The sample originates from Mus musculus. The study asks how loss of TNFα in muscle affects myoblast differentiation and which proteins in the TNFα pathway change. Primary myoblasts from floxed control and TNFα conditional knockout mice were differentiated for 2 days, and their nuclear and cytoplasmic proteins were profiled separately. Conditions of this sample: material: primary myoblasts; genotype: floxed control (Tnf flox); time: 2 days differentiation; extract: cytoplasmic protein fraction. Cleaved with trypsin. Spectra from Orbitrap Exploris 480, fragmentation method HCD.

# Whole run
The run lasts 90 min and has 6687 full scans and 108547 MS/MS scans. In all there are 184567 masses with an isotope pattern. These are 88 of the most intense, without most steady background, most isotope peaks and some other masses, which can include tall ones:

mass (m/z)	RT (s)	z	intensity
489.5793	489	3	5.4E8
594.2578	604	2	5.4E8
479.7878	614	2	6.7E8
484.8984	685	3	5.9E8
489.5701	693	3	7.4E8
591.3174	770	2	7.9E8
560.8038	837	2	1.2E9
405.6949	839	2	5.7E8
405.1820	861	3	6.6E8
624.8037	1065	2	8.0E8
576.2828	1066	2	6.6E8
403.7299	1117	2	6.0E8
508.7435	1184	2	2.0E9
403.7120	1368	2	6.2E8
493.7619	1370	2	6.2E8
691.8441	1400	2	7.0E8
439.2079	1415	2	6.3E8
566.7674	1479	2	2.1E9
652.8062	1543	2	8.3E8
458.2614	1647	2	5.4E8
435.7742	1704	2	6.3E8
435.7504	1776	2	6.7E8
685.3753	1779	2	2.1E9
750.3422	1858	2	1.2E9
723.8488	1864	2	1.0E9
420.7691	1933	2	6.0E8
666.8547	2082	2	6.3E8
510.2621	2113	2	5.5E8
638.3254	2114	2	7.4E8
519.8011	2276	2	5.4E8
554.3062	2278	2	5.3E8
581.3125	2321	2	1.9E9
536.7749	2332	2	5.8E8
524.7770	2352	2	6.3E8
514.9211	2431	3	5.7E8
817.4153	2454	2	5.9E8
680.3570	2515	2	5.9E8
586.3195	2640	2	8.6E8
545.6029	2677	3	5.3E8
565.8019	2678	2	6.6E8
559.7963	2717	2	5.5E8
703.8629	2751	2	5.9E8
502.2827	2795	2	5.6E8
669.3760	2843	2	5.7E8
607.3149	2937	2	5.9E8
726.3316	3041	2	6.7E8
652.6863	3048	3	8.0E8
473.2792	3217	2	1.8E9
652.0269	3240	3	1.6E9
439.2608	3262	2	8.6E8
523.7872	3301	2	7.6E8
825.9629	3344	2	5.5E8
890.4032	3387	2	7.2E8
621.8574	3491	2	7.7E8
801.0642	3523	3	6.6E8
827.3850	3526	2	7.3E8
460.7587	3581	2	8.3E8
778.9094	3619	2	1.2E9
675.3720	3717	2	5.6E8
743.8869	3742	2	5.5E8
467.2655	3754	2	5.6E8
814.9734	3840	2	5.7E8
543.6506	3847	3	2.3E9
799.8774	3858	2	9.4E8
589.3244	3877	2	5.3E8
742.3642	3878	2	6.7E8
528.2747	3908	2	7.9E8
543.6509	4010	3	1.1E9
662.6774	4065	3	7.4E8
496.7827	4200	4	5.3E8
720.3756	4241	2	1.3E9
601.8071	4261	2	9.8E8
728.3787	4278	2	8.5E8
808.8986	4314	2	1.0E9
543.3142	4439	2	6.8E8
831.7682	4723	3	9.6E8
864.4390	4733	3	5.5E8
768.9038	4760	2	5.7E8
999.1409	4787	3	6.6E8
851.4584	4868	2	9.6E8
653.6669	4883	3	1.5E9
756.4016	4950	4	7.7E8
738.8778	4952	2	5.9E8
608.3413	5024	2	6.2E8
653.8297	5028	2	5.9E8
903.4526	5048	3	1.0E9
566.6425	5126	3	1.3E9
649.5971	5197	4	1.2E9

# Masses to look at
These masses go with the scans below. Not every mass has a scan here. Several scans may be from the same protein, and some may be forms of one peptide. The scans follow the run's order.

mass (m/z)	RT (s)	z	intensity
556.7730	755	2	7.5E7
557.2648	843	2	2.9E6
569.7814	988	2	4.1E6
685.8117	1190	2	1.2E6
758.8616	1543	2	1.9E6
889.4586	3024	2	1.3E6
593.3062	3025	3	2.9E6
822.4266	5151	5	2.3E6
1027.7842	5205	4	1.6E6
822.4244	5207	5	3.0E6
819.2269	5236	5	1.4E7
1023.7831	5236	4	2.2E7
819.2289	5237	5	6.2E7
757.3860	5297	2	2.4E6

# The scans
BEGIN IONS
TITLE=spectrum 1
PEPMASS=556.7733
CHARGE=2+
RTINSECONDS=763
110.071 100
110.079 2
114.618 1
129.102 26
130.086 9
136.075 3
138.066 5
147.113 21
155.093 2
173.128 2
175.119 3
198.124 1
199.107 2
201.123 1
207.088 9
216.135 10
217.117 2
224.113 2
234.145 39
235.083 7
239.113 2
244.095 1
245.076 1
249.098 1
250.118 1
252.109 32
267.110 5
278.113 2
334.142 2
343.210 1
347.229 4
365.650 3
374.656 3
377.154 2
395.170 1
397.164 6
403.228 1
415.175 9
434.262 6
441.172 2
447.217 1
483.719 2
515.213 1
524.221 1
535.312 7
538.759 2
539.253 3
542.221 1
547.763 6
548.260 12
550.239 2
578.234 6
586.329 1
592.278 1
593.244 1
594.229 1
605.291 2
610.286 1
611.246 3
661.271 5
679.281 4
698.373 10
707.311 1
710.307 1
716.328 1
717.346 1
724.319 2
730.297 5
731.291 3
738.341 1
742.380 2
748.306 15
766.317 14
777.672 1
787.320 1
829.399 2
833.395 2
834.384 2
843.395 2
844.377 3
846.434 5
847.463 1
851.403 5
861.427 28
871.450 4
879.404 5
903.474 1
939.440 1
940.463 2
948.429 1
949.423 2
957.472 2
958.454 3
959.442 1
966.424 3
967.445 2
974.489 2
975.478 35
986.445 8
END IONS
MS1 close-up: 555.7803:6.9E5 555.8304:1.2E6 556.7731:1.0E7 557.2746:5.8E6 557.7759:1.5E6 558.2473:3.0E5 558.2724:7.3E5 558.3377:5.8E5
Likeliest peptide: HNYYTSISK [99%]
Source protein: Phosphoglycerate mutase 2 (Pgam2, O70250)
Fragment assignments: 110.071: H immonium; 234.145: y2; 975.478: y8; 252.109: b2; 861.427: y7; 129.102: y1-H2O; 147.113: y1; 748.306: b6-H2O; 766.317: b6; 548.260: precursor-NH3²⁺; 216.135: y2-H2O; 698.373: y6; 130.086: y1-NH3; 415.175: b3; 235.083: b2-NH3; 535.312: y5; 578.234: b4; 397.164: b3-H2O; 547.763: precursor-H2O²⁺; 434.262: y4; 661.271: b5-H2O; 879.404: b7; 851.403: a7; 347.229: y3; 679.281: b5; 136.075: Y immonium; 966.424: b8; 374.656: b6-H2O²⁺; 958.454: y8-NH3; 224.113: a2; 217.117: y2-NH3; 483.719: b8²⁺; 550.239: a4; 278.113: internal NY; 173.128: internal SI-CO; 957.472: y8-H2O; 250.118: internal NY-CO; 201.123: internal SI; 542.221: internal NYYT; 948.429: b8-H2O; 515.213: internal YYTS

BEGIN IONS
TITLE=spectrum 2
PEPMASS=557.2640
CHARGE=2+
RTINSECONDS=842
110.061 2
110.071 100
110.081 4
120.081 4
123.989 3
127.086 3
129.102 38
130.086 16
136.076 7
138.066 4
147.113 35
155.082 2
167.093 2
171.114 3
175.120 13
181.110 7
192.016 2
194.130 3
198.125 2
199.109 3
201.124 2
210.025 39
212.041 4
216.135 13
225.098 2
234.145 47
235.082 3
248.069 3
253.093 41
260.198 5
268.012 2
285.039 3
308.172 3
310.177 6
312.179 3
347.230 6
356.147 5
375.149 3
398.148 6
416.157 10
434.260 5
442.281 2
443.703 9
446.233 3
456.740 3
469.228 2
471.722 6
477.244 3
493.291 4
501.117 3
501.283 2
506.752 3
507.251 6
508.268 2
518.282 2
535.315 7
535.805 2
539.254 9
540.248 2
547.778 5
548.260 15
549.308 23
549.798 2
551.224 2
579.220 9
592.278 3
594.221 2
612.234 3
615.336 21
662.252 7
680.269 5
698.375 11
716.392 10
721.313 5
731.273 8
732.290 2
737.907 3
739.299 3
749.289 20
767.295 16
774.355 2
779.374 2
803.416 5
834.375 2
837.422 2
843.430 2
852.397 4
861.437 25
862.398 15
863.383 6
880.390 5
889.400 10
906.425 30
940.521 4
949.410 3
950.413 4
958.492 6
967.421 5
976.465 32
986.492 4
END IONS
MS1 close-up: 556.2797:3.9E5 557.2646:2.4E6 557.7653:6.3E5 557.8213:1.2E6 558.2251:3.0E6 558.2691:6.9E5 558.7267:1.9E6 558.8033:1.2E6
Compared with scan 1, the neutral mass is about 0.98 Da heavier. Recurring here: scan 1's y1, y2, y3, y4, y5, y6 and y7. Shifted by that mass: that scan's b2 to 253.093, b3 to 416.157, b4 to 579.220, b5 to 680.269, b6 to 767.295.
Likeliest peptide: HN(+0.98)YYTSISK [99%]
Source protein: Phosphoglycerate mutase 2 (Pgam2, O70250)
Fragment assignments: 110.071: H immonium; 234.145: y2; 253.093: b2; 129.102: y1-H2O; 147.113: y1; 976.465: y8; 861.437: y7; 749.289: b6-H2O; 767.295: b6; 130.086: y1-NH3; 548.260: precursor-H2O²⁺; 216.135: y2-H2O; 698.375: y6; 416.157: b3; 579.220: b4; 535.315: y5; 136.076: Y immonium; 662.252: b5-H2O; 398.148: b3-H2O; 347.230: y3; 680.269: b5; 434.260: y4; 967.421: b8; 880.390: b7; 852.397: a7; 950.413: b8-H2O iso1; 235.082: b2-H2O; 949.410: b8-H2O; 375.149: b6-H2O²⁺; 551.224: a4; 225.098: a2; 843.430: y7-H2O; 518.282: y5-NH3; 201.124: internal SI

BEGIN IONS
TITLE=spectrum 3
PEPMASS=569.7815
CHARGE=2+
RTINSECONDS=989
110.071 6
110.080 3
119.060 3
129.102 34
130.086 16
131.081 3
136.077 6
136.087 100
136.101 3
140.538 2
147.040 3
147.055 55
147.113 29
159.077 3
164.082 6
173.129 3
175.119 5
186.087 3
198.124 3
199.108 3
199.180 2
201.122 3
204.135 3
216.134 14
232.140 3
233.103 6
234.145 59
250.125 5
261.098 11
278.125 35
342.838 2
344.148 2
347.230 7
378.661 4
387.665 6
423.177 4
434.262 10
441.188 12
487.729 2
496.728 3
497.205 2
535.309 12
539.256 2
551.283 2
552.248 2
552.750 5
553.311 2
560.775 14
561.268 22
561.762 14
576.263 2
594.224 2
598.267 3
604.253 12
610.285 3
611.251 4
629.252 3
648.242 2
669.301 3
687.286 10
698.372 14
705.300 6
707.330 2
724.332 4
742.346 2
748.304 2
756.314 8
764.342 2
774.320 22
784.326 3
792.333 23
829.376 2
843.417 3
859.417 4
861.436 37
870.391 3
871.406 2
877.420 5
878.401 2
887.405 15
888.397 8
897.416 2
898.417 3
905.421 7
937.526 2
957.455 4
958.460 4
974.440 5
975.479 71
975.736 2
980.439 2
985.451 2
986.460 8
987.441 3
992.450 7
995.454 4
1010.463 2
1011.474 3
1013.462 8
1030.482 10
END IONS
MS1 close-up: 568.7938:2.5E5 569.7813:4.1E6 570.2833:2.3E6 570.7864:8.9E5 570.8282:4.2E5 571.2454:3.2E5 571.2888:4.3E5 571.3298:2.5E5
Relative to scan 1, this peptide measures about 26.02 Da heavier. The peaks in common include that scan's y1, y2, y3, y4, y5, y6, y7 and y8. Moved by the same mass: scan 1's b2 to 278.125, b3 to 441.188, b4 to 604.253, b5 to 705.300, b6 to 792.333.
Likeliest peptide: (+26.02)-HNYYTSISK [50%]
Source protein: Phosphoglycerate mutase 2 (Pgam2, O70250), if the peptide is right
Fragment assignments: 136.087: a1; 975.479: y8; 234.145: y2; 861.436: y7; 278.125: b2; 129.102: y1-H2O; 147.113: y1; 792.333: b6; 774.320: b6-H2O; 561.268: precursor-NH3²⁺; 130.086: y1-NH3; 887.405: b7-H2O; 698.372: y6; 560.775: precursor-H2O²⁺; 216.134: y2-H2O; 604.253: b4; 441.188: b3; 535.309: y5; 261.098: b2-NH3; 434.262: y4; 687.286: b5-H2O; 888.397: b7-NH3; 992.450: b8; 905.421: b7; 347.230: y3; 164.082: b1; 136.077: Y immonium; 110.071: H immonium; 387.665: b6-H2O²⁺; 705.300: b5; 877.420: a7; 974.440: b8-H2O; 958.460: y8-NH3; 423.177: b3-H2O; 496.728: b8²⁺; 201.122: internal SI; 173.129: internal SI-CO; 344.148: b5-H2O²⁺; 764.342: a6

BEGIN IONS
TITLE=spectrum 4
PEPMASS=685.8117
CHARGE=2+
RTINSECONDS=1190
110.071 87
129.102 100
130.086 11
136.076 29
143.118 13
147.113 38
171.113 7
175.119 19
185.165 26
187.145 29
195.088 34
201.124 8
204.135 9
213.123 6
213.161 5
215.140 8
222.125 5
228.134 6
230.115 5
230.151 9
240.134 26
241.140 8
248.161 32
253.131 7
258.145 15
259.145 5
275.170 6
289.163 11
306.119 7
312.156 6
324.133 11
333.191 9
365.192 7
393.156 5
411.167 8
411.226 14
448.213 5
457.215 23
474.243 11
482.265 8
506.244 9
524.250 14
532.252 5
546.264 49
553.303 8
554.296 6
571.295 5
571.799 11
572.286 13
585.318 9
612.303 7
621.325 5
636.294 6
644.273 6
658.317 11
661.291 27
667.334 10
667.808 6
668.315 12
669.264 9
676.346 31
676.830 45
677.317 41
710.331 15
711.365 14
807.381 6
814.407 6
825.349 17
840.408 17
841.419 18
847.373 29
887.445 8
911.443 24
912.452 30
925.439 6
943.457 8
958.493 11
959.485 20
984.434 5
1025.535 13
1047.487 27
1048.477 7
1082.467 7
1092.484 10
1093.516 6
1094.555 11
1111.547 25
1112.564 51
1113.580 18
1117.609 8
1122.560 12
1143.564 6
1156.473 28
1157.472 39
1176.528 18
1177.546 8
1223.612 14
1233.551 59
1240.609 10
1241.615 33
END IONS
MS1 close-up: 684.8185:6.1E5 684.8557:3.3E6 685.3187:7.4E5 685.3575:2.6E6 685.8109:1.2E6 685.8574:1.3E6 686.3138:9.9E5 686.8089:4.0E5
Likeliest peptide: HGESLWN(+0.98)QENR [99%]
Source protein: Phosphoglycerate mutase 2 (Pgam2, O70250)
Fragment assignments: 110.071: H immonium; 1233.551: y10; 546.264: y4; 195.088: b2; 847.373: y6; 661.291: y5; 1047.487: y8; 175.119: y1; 1176.528: y9; 825.349: b7; 710.331: b6; 524.250: b5; 324.133: b3; 289.163: y2; 506.244: b5-H2O; 411.167: b4; 1082.467: b9; 306.119: b3-H2O; 644.273: y5-NH3; 393.156: b4-H2O

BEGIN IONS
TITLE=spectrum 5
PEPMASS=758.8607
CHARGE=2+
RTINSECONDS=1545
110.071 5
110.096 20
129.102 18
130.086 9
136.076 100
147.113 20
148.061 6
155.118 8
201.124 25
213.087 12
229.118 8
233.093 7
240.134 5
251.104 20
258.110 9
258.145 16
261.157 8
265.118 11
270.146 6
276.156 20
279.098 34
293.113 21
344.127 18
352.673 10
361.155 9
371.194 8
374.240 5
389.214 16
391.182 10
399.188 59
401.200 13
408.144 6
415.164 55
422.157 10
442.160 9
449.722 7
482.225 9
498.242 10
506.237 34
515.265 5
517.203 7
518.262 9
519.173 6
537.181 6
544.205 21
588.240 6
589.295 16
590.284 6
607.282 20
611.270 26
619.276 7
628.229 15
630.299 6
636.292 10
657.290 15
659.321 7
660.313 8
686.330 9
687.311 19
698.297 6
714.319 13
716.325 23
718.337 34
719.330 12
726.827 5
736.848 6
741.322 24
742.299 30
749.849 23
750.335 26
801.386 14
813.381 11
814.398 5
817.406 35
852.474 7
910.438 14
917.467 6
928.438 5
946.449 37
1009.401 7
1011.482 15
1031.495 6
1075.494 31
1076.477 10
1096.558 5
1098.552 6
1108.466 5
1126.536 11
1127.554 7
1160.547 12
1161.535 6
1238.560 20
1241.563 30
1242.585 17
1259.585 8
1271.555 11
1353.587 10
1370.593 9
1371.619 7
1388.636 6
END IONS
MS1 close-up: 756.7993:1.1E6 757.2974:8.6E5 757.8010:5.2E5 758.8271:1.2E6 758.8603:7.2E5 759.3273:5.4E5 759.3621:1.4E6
Likeliest peptide: RSFDTPPPPMDEK [99%]
Source protein: Phosphoglycerate mutase 2 (Pgam2, O70250)
Fragment assignments: 506.237: b4; 1241.563: b11; 750.335: precursor-NH3²⁺; 749.849: precursor-H2O²⁺; 716.325: y6; 147.113: y1; 607.282: b5; 276.156: y2; 687.311: b6-NH3; 129.102: y1-H2O; 344.127: internal PMD; 258.145: y2-H2O; 1011.482: y9; 910.438: y8; 801.386: b7; 401.200: b7²⁺; 1126.536: b10; 813.381: y7; 391.182: y3; 352.673: b6²⁺; 1353.587: b12-NH3; 1370.593: b12; 130.086: y1-NH3; 686.330: b6-H2O; 449.722: b8²⁺; 619.276: y5
Apparently also in the isolation window: YDYEEVEAEGANK, 2+, precursor 758.83. Ions: 261.157: y2; 279.098: b2; 389.214: y4; 442.160: b3; 589.295: y6; 718.337: y7; 817.406: y8; 946.449: y9; 1075.494: y10; 1238.560: y11

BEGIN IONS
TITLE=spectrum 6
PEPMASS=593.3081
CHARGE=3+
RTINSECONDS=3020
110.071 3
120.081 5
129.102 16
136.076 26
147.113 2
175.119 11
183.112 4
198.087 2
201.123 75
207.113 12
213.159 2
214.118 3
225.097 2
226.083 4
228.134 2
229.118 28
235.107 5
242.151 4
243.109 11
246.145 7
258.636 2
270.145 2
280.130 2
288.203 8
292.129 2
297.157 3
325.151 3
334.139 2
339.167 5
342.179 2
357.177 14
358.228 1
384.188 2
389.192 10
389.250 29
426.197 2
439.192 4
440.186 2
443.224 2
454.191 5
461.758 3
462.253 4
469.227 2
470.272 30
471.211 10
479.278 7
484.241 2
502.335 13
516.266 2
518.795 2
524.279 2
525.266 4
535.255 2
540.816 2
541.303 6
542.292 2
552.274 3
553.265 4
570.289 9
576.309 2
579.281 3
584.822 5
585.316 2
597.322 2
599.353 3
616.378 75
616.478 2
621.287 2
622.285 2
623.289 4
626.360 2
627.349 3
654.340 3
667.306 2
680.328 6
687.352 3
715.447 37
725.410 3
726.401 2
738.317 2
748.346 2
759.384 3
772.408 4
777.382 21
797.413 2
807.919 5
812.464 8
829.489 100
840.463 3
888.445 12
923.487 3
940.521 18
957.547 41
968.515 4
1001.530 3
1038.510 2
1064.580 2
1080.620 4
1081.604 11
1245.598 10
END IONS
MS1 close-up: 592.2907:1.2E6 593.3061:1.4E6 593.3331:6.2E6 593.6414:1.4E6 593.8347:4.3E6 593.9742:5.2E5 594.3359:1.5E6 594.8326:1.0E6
Likeliest peptide: YAGLKPEELPTCESLK [90%]
Source protein: Phosphoglycerate mutase 2 (Pgam2, O70250)
Fragment assignments: 136.076: Y immonium; 777.382: y7; 129.102: y1-H2O; 207.113: a2; 888.445: b8; 1245.598: y11; 389.192: y7²⁺; 680.328: y6; 235.107: b2; 807.919: y15²⁺; 772.408: y14²⁺; 1001.530: b9; 579.281: y5; 687.352: y12²⁺; 147.113: y1; 292.129: b3

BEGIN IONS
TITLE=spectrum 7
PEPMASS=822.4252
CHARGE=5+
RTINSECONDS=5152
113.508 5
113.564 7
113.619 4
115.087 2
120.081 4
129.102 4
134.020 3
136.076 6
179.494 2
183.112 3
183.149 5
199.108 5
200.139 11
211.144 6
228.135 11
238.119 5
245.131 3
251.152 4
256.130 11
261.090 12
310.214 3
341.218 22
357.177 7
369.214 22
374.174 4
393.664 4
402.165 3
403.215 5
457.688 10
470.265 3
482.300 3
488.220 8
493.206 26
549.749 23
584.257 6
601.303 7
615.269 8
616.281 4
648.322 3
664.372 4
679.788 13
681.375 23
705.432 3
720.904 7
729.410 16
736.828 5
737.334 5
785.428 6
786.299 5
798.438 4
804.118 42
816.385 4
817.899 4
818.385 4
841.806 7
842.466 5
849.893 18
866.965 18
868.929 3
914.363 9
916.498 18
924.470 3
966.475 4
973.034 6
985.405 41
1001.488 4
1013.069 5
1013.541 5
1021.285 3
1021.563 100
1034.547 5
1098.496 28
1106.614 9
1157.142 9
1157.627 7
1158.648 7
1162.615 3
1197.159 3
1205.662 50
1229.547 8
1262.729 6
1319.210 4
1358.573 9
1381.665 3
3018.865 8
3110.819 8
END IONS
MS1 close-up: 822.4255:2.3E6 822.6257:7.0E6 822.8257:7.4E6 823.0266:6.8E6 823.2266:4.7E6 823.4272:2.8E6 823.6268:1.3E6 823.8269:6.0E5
Likeliest peptide: HLEGM(+15.99)SDQAIMELNLPTGIPIVYELDQNLKPTKPMR [99%]
Source protein: Phosphoglycerate mutase 2 (Pgam2, O70250)
Fragment assignments: 1021.563: y17²⁺; 1205.662: y21²⁺; 804.118: y21³⁺; 985.405: b9; 1098.496: b10; 493.206: b9²⁺; 549.749: b10²⁺; 681.375: y17³⁺; 341.218: internal LNL; 369.214: internal LPTG; 849.893: b15²⁺; 866.965: y14²⁺; 916.498: y15²⁺; 729.410: y6; 679.788: b12²⁺; 261.090: internal ME; 228.135: internal LN; 256.130: internal PTG; 200.139: internal LN-CO; 457.688: b8²⁺; 1157.142: y20²⁺; 1358.573: b12; 1106.614: y19²⁺; 914.363: b8; 615.269: b11²⁺; 488.220: internal MELN; 1229.547: b11; 841.806: y22³⁺; 357.177: internal ELN; 720.904: y12²⁺; 785.428: y13²⁺; 211.144: internal LP; 584.257: b5; 973.034: y16²⁺; 136.076: Y immonium; 183.149: internal LP-CO; 403.215: y3; 199.108: internal PT; 238.119: internal PTG-H2O; 786.299: b7; 374.174: internal IME; 664.372: y11²⁺; 251.152: b2; 1319.210: y23²⁺; 393.664: b7²⁺; 402.165: internal SDQA; 470.265: internal ELNL; 1197.159: y21-NH3²⁺; 245.131: internal IM; 310.214: internal PIV

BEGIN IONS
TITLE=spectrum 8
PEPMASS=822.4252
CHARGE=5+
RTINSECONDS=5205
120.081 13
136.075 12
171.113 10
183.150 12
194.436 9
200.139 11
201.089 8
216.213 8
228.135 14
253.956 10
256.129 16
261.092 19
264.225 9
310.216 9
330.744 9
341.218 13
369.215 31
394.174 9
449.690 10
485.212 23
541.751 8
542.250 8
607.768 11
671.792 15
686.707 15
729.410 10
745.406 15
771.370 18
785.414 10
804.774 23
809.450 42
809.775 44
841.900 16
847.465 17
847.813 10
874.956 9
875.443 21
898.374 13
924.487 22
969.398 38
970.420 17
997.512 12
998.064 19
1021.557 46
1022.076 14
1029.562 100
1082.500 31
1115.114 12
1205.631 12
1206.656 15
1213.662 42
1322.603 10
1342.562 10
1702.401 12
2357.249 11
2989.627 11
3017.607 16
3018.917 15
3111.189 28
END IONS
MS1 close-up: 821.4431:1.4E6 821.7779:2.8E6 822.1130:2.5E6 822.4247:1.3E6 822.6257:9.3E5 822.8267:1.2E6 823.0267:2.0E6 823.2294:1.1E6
Likeliest peptide: HLEGMSDQAIMELNLPTGIPIVYELDQNLKPTKPM(+15.99)R [90%]
Source protein: Phosphoglycerate mutase 2 (Pgam2, O70250)
Fragment assignments: 1029.562: y17²⁺; 809.450: y21³⁺; 1213.662: y21²⁺; 369.215: internal LPTG; 1082.500: b10; 485.212: b9²⁺; 924.487: y15²⁺; 261.092: internal ME; 841.900: b15²⁺; 256.129: internal PTG; 671.792: b12²⁺; 686.707: y17³⁺; 745.406: y6; 228.135: internal LN; 341.218: internal LNL; 898.374: b8; 136.075: Y immonium; 200.139: internal LN-CO; 449.690: b8²⁺; 171.113: internal GI; 874.956: y14²⁺; 310.216: internal PIV; 542.250: b10²⁺ iso1; 541.751: b10²⁺

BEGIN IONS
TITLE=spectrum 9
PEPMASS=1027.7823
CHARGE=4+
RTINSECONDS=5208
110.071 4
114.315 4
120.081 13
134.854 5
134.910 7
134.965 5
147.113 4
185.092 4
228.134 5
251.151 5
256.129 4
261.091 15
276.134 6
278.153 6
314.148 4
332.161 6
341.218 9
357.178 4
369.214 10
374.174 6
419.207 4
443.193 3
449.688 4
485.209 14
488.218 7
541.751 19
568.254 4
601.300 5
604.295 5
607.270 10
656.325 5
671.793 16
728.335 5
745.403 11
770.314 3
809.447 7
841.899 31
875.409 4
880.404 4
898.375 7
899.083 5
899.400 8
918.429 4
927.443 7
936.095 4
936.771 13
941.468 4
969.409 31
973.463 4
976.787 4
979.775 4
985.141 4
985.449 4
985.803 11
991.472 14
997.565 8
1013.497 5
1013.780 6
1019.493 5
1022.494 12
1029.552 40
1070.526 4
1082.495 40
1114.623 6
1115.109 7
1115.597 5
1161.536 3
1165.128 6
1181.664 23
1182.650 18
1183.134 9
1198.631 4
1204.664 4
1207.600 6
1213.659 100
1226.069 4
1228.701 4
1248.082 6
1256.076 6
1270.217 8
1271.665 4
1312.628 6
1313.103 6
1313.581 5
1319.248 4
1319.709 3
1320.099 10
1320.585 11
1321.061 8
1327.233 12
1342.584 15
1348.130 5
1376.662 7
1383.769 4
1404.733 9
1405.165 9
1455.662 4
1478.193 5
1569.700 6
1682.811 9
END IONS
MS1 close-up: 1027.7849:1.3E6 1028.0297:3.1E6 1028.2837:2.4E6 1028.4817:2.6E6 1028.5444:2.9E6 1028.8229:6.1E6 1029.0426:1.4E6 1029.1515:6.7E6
The same neutral mass as scan 8, in a different charge state and at about the same time. The peaks in common include scan 8's b10, b10²⁺, b12²⁺, b15²⁺, y6, y17²⁺, y21²⁺ and y21³⁺.
Likeliest peptide: HLEGMSDQAIMELNLPTGIPIVYELDQNLKPTKPM(+15.99)R [90%]
Source protein: Phosphoglycerate mutase 2 (Pgam2, O70250)
Fragment assignments: 1213.659: y21²⁺; 1029.552: y17²⁺; 1082.495: b10; 841.899: b15²⁺; 969.409: b9; 1181.664: y21-CH4SO²⁺; 541.751: b10²⁺; 671.793: b12²⁺; 1342.584: b12; 261.091: internal ME; 485.209: b9²⁺; 1327.233: y23²⁺; 745.403: y6; 607.270: b11²⁺; 369.214: internal LPTG; 341.218: internal LNL; 1270.217: y22²⁺; 997.565: y17-CH4SO²⁺; 898.375: b8; 809.447: y21³⁺; 488.218: internal MELN; 1569.700: b14; 374.174: internal IME; 1165.128: y20²⁺; 1114.623: y19²⁺; 228.134: internal LN; 251.151: b2; 728.335: b13²⁺; 256.129: internal PTG; 419.207: y3; 1455.662: b13; 1204.664: y21-H2O²⁺; 568.254: b5; 357.178: internal ELN; 449.688: b8²⁺; 110.071: H immonium; 1383.769: y24²⁺; 770.314: b7

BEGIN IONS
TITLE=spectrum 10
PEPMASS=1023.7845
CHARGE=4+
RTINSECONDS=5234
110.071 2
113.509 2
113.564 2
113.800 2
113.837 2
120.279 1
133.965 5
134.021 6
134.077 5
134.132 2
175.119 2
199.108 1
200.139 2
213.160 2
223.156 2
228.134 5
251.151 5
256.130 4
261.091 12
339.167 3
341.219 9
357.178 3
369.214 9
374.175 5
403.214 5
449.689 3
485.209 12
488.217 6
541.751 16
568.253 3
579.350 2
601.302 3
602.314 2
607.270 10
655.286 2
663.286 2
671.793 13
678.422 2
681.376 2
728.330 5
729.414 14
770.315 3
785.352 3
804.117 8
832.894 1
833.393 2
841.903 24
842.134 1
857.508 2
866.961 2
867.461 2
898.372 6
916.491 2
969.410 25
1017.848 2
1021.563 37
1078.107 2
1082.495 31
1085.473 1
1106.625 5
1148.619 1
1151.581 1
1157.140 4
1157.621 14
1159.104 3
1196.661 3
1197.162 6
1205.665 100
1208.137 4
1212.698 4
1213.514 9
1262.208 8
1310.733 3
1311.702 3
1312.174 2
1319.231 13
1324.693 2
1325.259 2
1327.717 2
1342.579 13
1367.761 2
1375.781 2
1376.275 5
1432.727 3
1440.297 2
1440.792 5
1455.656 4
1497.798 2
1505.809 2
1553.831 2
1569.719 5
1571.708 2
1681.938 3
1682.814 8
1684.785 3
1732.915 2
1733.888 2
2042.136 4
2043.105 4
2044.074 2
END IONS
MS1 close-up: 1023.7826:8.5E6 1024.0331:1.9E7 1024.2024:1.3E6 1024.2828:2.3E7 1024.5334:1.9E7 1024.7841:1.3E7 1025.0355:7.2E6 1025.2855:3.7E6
Compared with scan 7, the neutral mass is about 15.98 Da lighter. The peaks in common include that scan's y15²⁺, y17²⁺, y17³⁺, y19²⁺, y20²⁺, y21²⁺, y21³⁺ and y23²⁺. Moved by the same mass, divided by the ion's charge: that scan's b7 to 770.315, b8 to 898.372, b8²⁺ to 449.689, b9 to 969.410, b9²⁺ to 485.209.
Likeliest peptide: HLEGMSDQAIMELNLPTGIPIVYELDQNLKPTKPMR [99%]
Source protein: Phosphoglycerate mutase 2 (Pgam2, O70250)
Fragment assignments: 1205.665: y21²⁺; 1021.563: y17²⁺; 1082.495: b10; 969.410: b9; 841.903: b15²⁺; 541.751: b10²⁺; 729.414: y6; 671.793: b12²⁺; 1342.579: b12; 1319.231: y23²⁺; 485.209: b9²⁺; 261.091: internal ME; 607.270: b11²⁺; 369.214: internal LPTG; 1213.514: b11; 341.219: internal LNL; 1262.208: y22²⁺; 804.117: y21³⁺; 1682.814: b15; 1197.162: y21-NH3²⁺; 898.372: b8; 488.217: internal MELN; 1376.275: y24²⁺ iso1; 1569.719: b14; 1440.792: y12; 1106.625: y19²⁺; 228.134: internal LN; 374.175: internal IME; 728.330: b13²⁺; 251.151: b2; 403.214: y3; 1212.698: y10; 1157.140: y20²⁺; 1455.656: b13; 256.130: internal PTG; 2042.136: y17; 357.178: internal ELN; 568.253: b5; 1196.661: y21-H2O²⁺; 1310.733: y23-NH3²⁺; 785.352: b14²⁺; 770.315: b7; 449.689: b8²⁺; 339.167: internal ELN-H2O; 200.139: internal LN-CO; 1732.915: y14; 1078.107: y18²⁺; 833.393: b15-NH3²⁺; 857.508: y7; 110.071: H immonium; 1505.809: y26²⁺; 916.491: y15²⁺; 1375.781: y24²⁺; 681.376: y17³⁺; 1440.297: y25²⁺; 867.461: y14²⁺ iso1; 663.286: b12-NH3²⁺; 1327.717: y11; 223.156: a2; 175.119: y1; 213.160: internal IV; 655.286: b6; 579.350: internal PTGIPI; 1553.831: y27-NH3²⁺; 866.961: y14²⁺; 199.108: internal PT; 1148.619: y20-NH3²⁺; 832.894: b15-H2O²⁺

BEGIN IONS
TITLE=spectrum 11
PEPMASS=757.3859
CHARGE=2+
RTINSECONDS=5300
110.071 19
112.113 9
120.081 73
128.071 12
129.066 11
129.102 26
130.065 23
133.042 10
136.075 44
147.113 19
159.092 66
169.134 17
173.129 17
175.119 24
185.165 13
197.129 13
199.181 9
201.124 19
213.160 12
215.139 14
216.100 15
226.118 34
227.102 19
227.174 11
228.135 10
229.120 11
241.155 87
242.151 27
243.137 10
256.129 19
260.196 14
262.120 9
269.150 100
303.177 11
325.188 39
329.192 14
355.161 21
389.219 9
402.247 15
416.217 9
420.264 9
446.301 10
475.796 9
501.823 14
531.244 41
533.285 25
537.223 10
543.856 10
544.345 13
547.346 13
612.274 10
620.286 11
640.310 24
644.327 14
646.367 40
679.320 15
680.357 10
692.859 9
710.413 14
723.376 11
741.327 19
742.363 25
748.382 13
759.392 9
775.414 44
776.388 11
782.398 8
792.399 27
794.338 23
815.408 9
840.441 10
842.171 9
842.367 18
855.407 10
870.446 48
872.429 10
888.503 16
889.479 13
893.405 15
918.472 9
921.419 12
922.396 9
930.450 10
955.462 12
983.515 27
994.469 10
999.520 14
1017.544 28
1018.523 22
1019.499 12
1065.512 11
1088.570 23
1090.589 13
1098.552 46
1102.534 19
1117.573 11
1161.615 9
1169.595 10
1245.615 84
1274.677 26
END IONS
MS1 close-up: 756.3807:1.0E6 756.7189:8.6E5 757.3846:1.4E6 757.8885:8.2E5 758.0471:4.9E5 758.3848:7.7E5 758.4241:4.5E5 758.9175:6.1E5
Likeliest peptide: (+26.02)-IEFDIC(+57.02)YTSVLK [85%]
Source protein: Phosphoglycerate mutase 2 (Pgam2, O70250)
Fragment assignments: 269.150: b2; 241.155: a2; 1245.615: y10; 120.081: F immonium; 870.446: y7; 1098.552: y9; 136.075: Y immonium; 531.244: b4; 983.515: y8; 129.102: y1-H2O; 147.113: y1; 679.320: y11-NH3²⁺; 710.413: y6; 644.327: b5; 260.196: y2; 748.382: precursor-H2O²⁺; 547.346: y5; 446.301: y4; 133.042: C(cam) immonium; 112.113: a1; 416.217: b3

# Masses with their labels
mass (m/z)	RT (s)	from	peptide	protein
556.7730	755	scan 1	HNYYTSISK	Pgam2
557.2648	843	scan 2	HN(+0.98)YYTSISK	Pgam2
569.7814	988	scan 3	(+26.02)-HNYYTSISK (uncertain)	Pgam2, if the peptide is right
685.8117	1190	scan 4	HGESLWN(+0.98)QENR	Pgam2
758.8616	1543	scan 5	RSFDTPPPPMDEK	Pgam2
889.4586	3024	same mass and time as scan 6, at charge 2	YAGLKPEELPTCESLK	Pgam2
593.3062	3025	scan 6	YAGLKPEELPTCESLK	Pgam2
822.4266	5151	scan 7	HLEGM(+15.99)SDQAIMELNLPTGIPIVYELDQNLKPTKPMR	Pgam2
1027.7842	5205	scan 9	HLEGMSDQAIMELNLPTGIPIVYELDQNLKPTKPM(+15.99)R	Pgam2
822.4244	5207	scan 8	HLEGMSDQAIMELNLPTGIPIVYELDQNLKPTKPM(+15.99)R	Pgam2
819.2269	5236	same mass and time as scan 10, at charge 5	HLEGMSDQAIMELNLPTGIPIVYELDQNLKPTKPMR	Pgam2
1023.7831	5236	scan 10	HLEGMSDQAIMELNLPTGIPIVYELDQNLKPTKPMR	Pgam2
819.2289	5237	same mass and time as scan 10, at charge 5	HLEGMSDQAIMELNLPTGIPIVYELDQNLKPTKPMR	Pgam2
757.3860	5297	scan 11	(+26.02)-IEFDIC(+57.02)YTSVLK	Pgam2

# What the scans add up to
- Scans 1, 2, 4, 5, 6, 7, 8, 9, 10 and 11: 6 peptides of Phosphoglycerate mutase 2 (Pgam2, O70250). These scans cover residues 11-21, 50-61, 117-138, 142-157 and 196-231 of its 253 residues. Scan 3 may belong here too.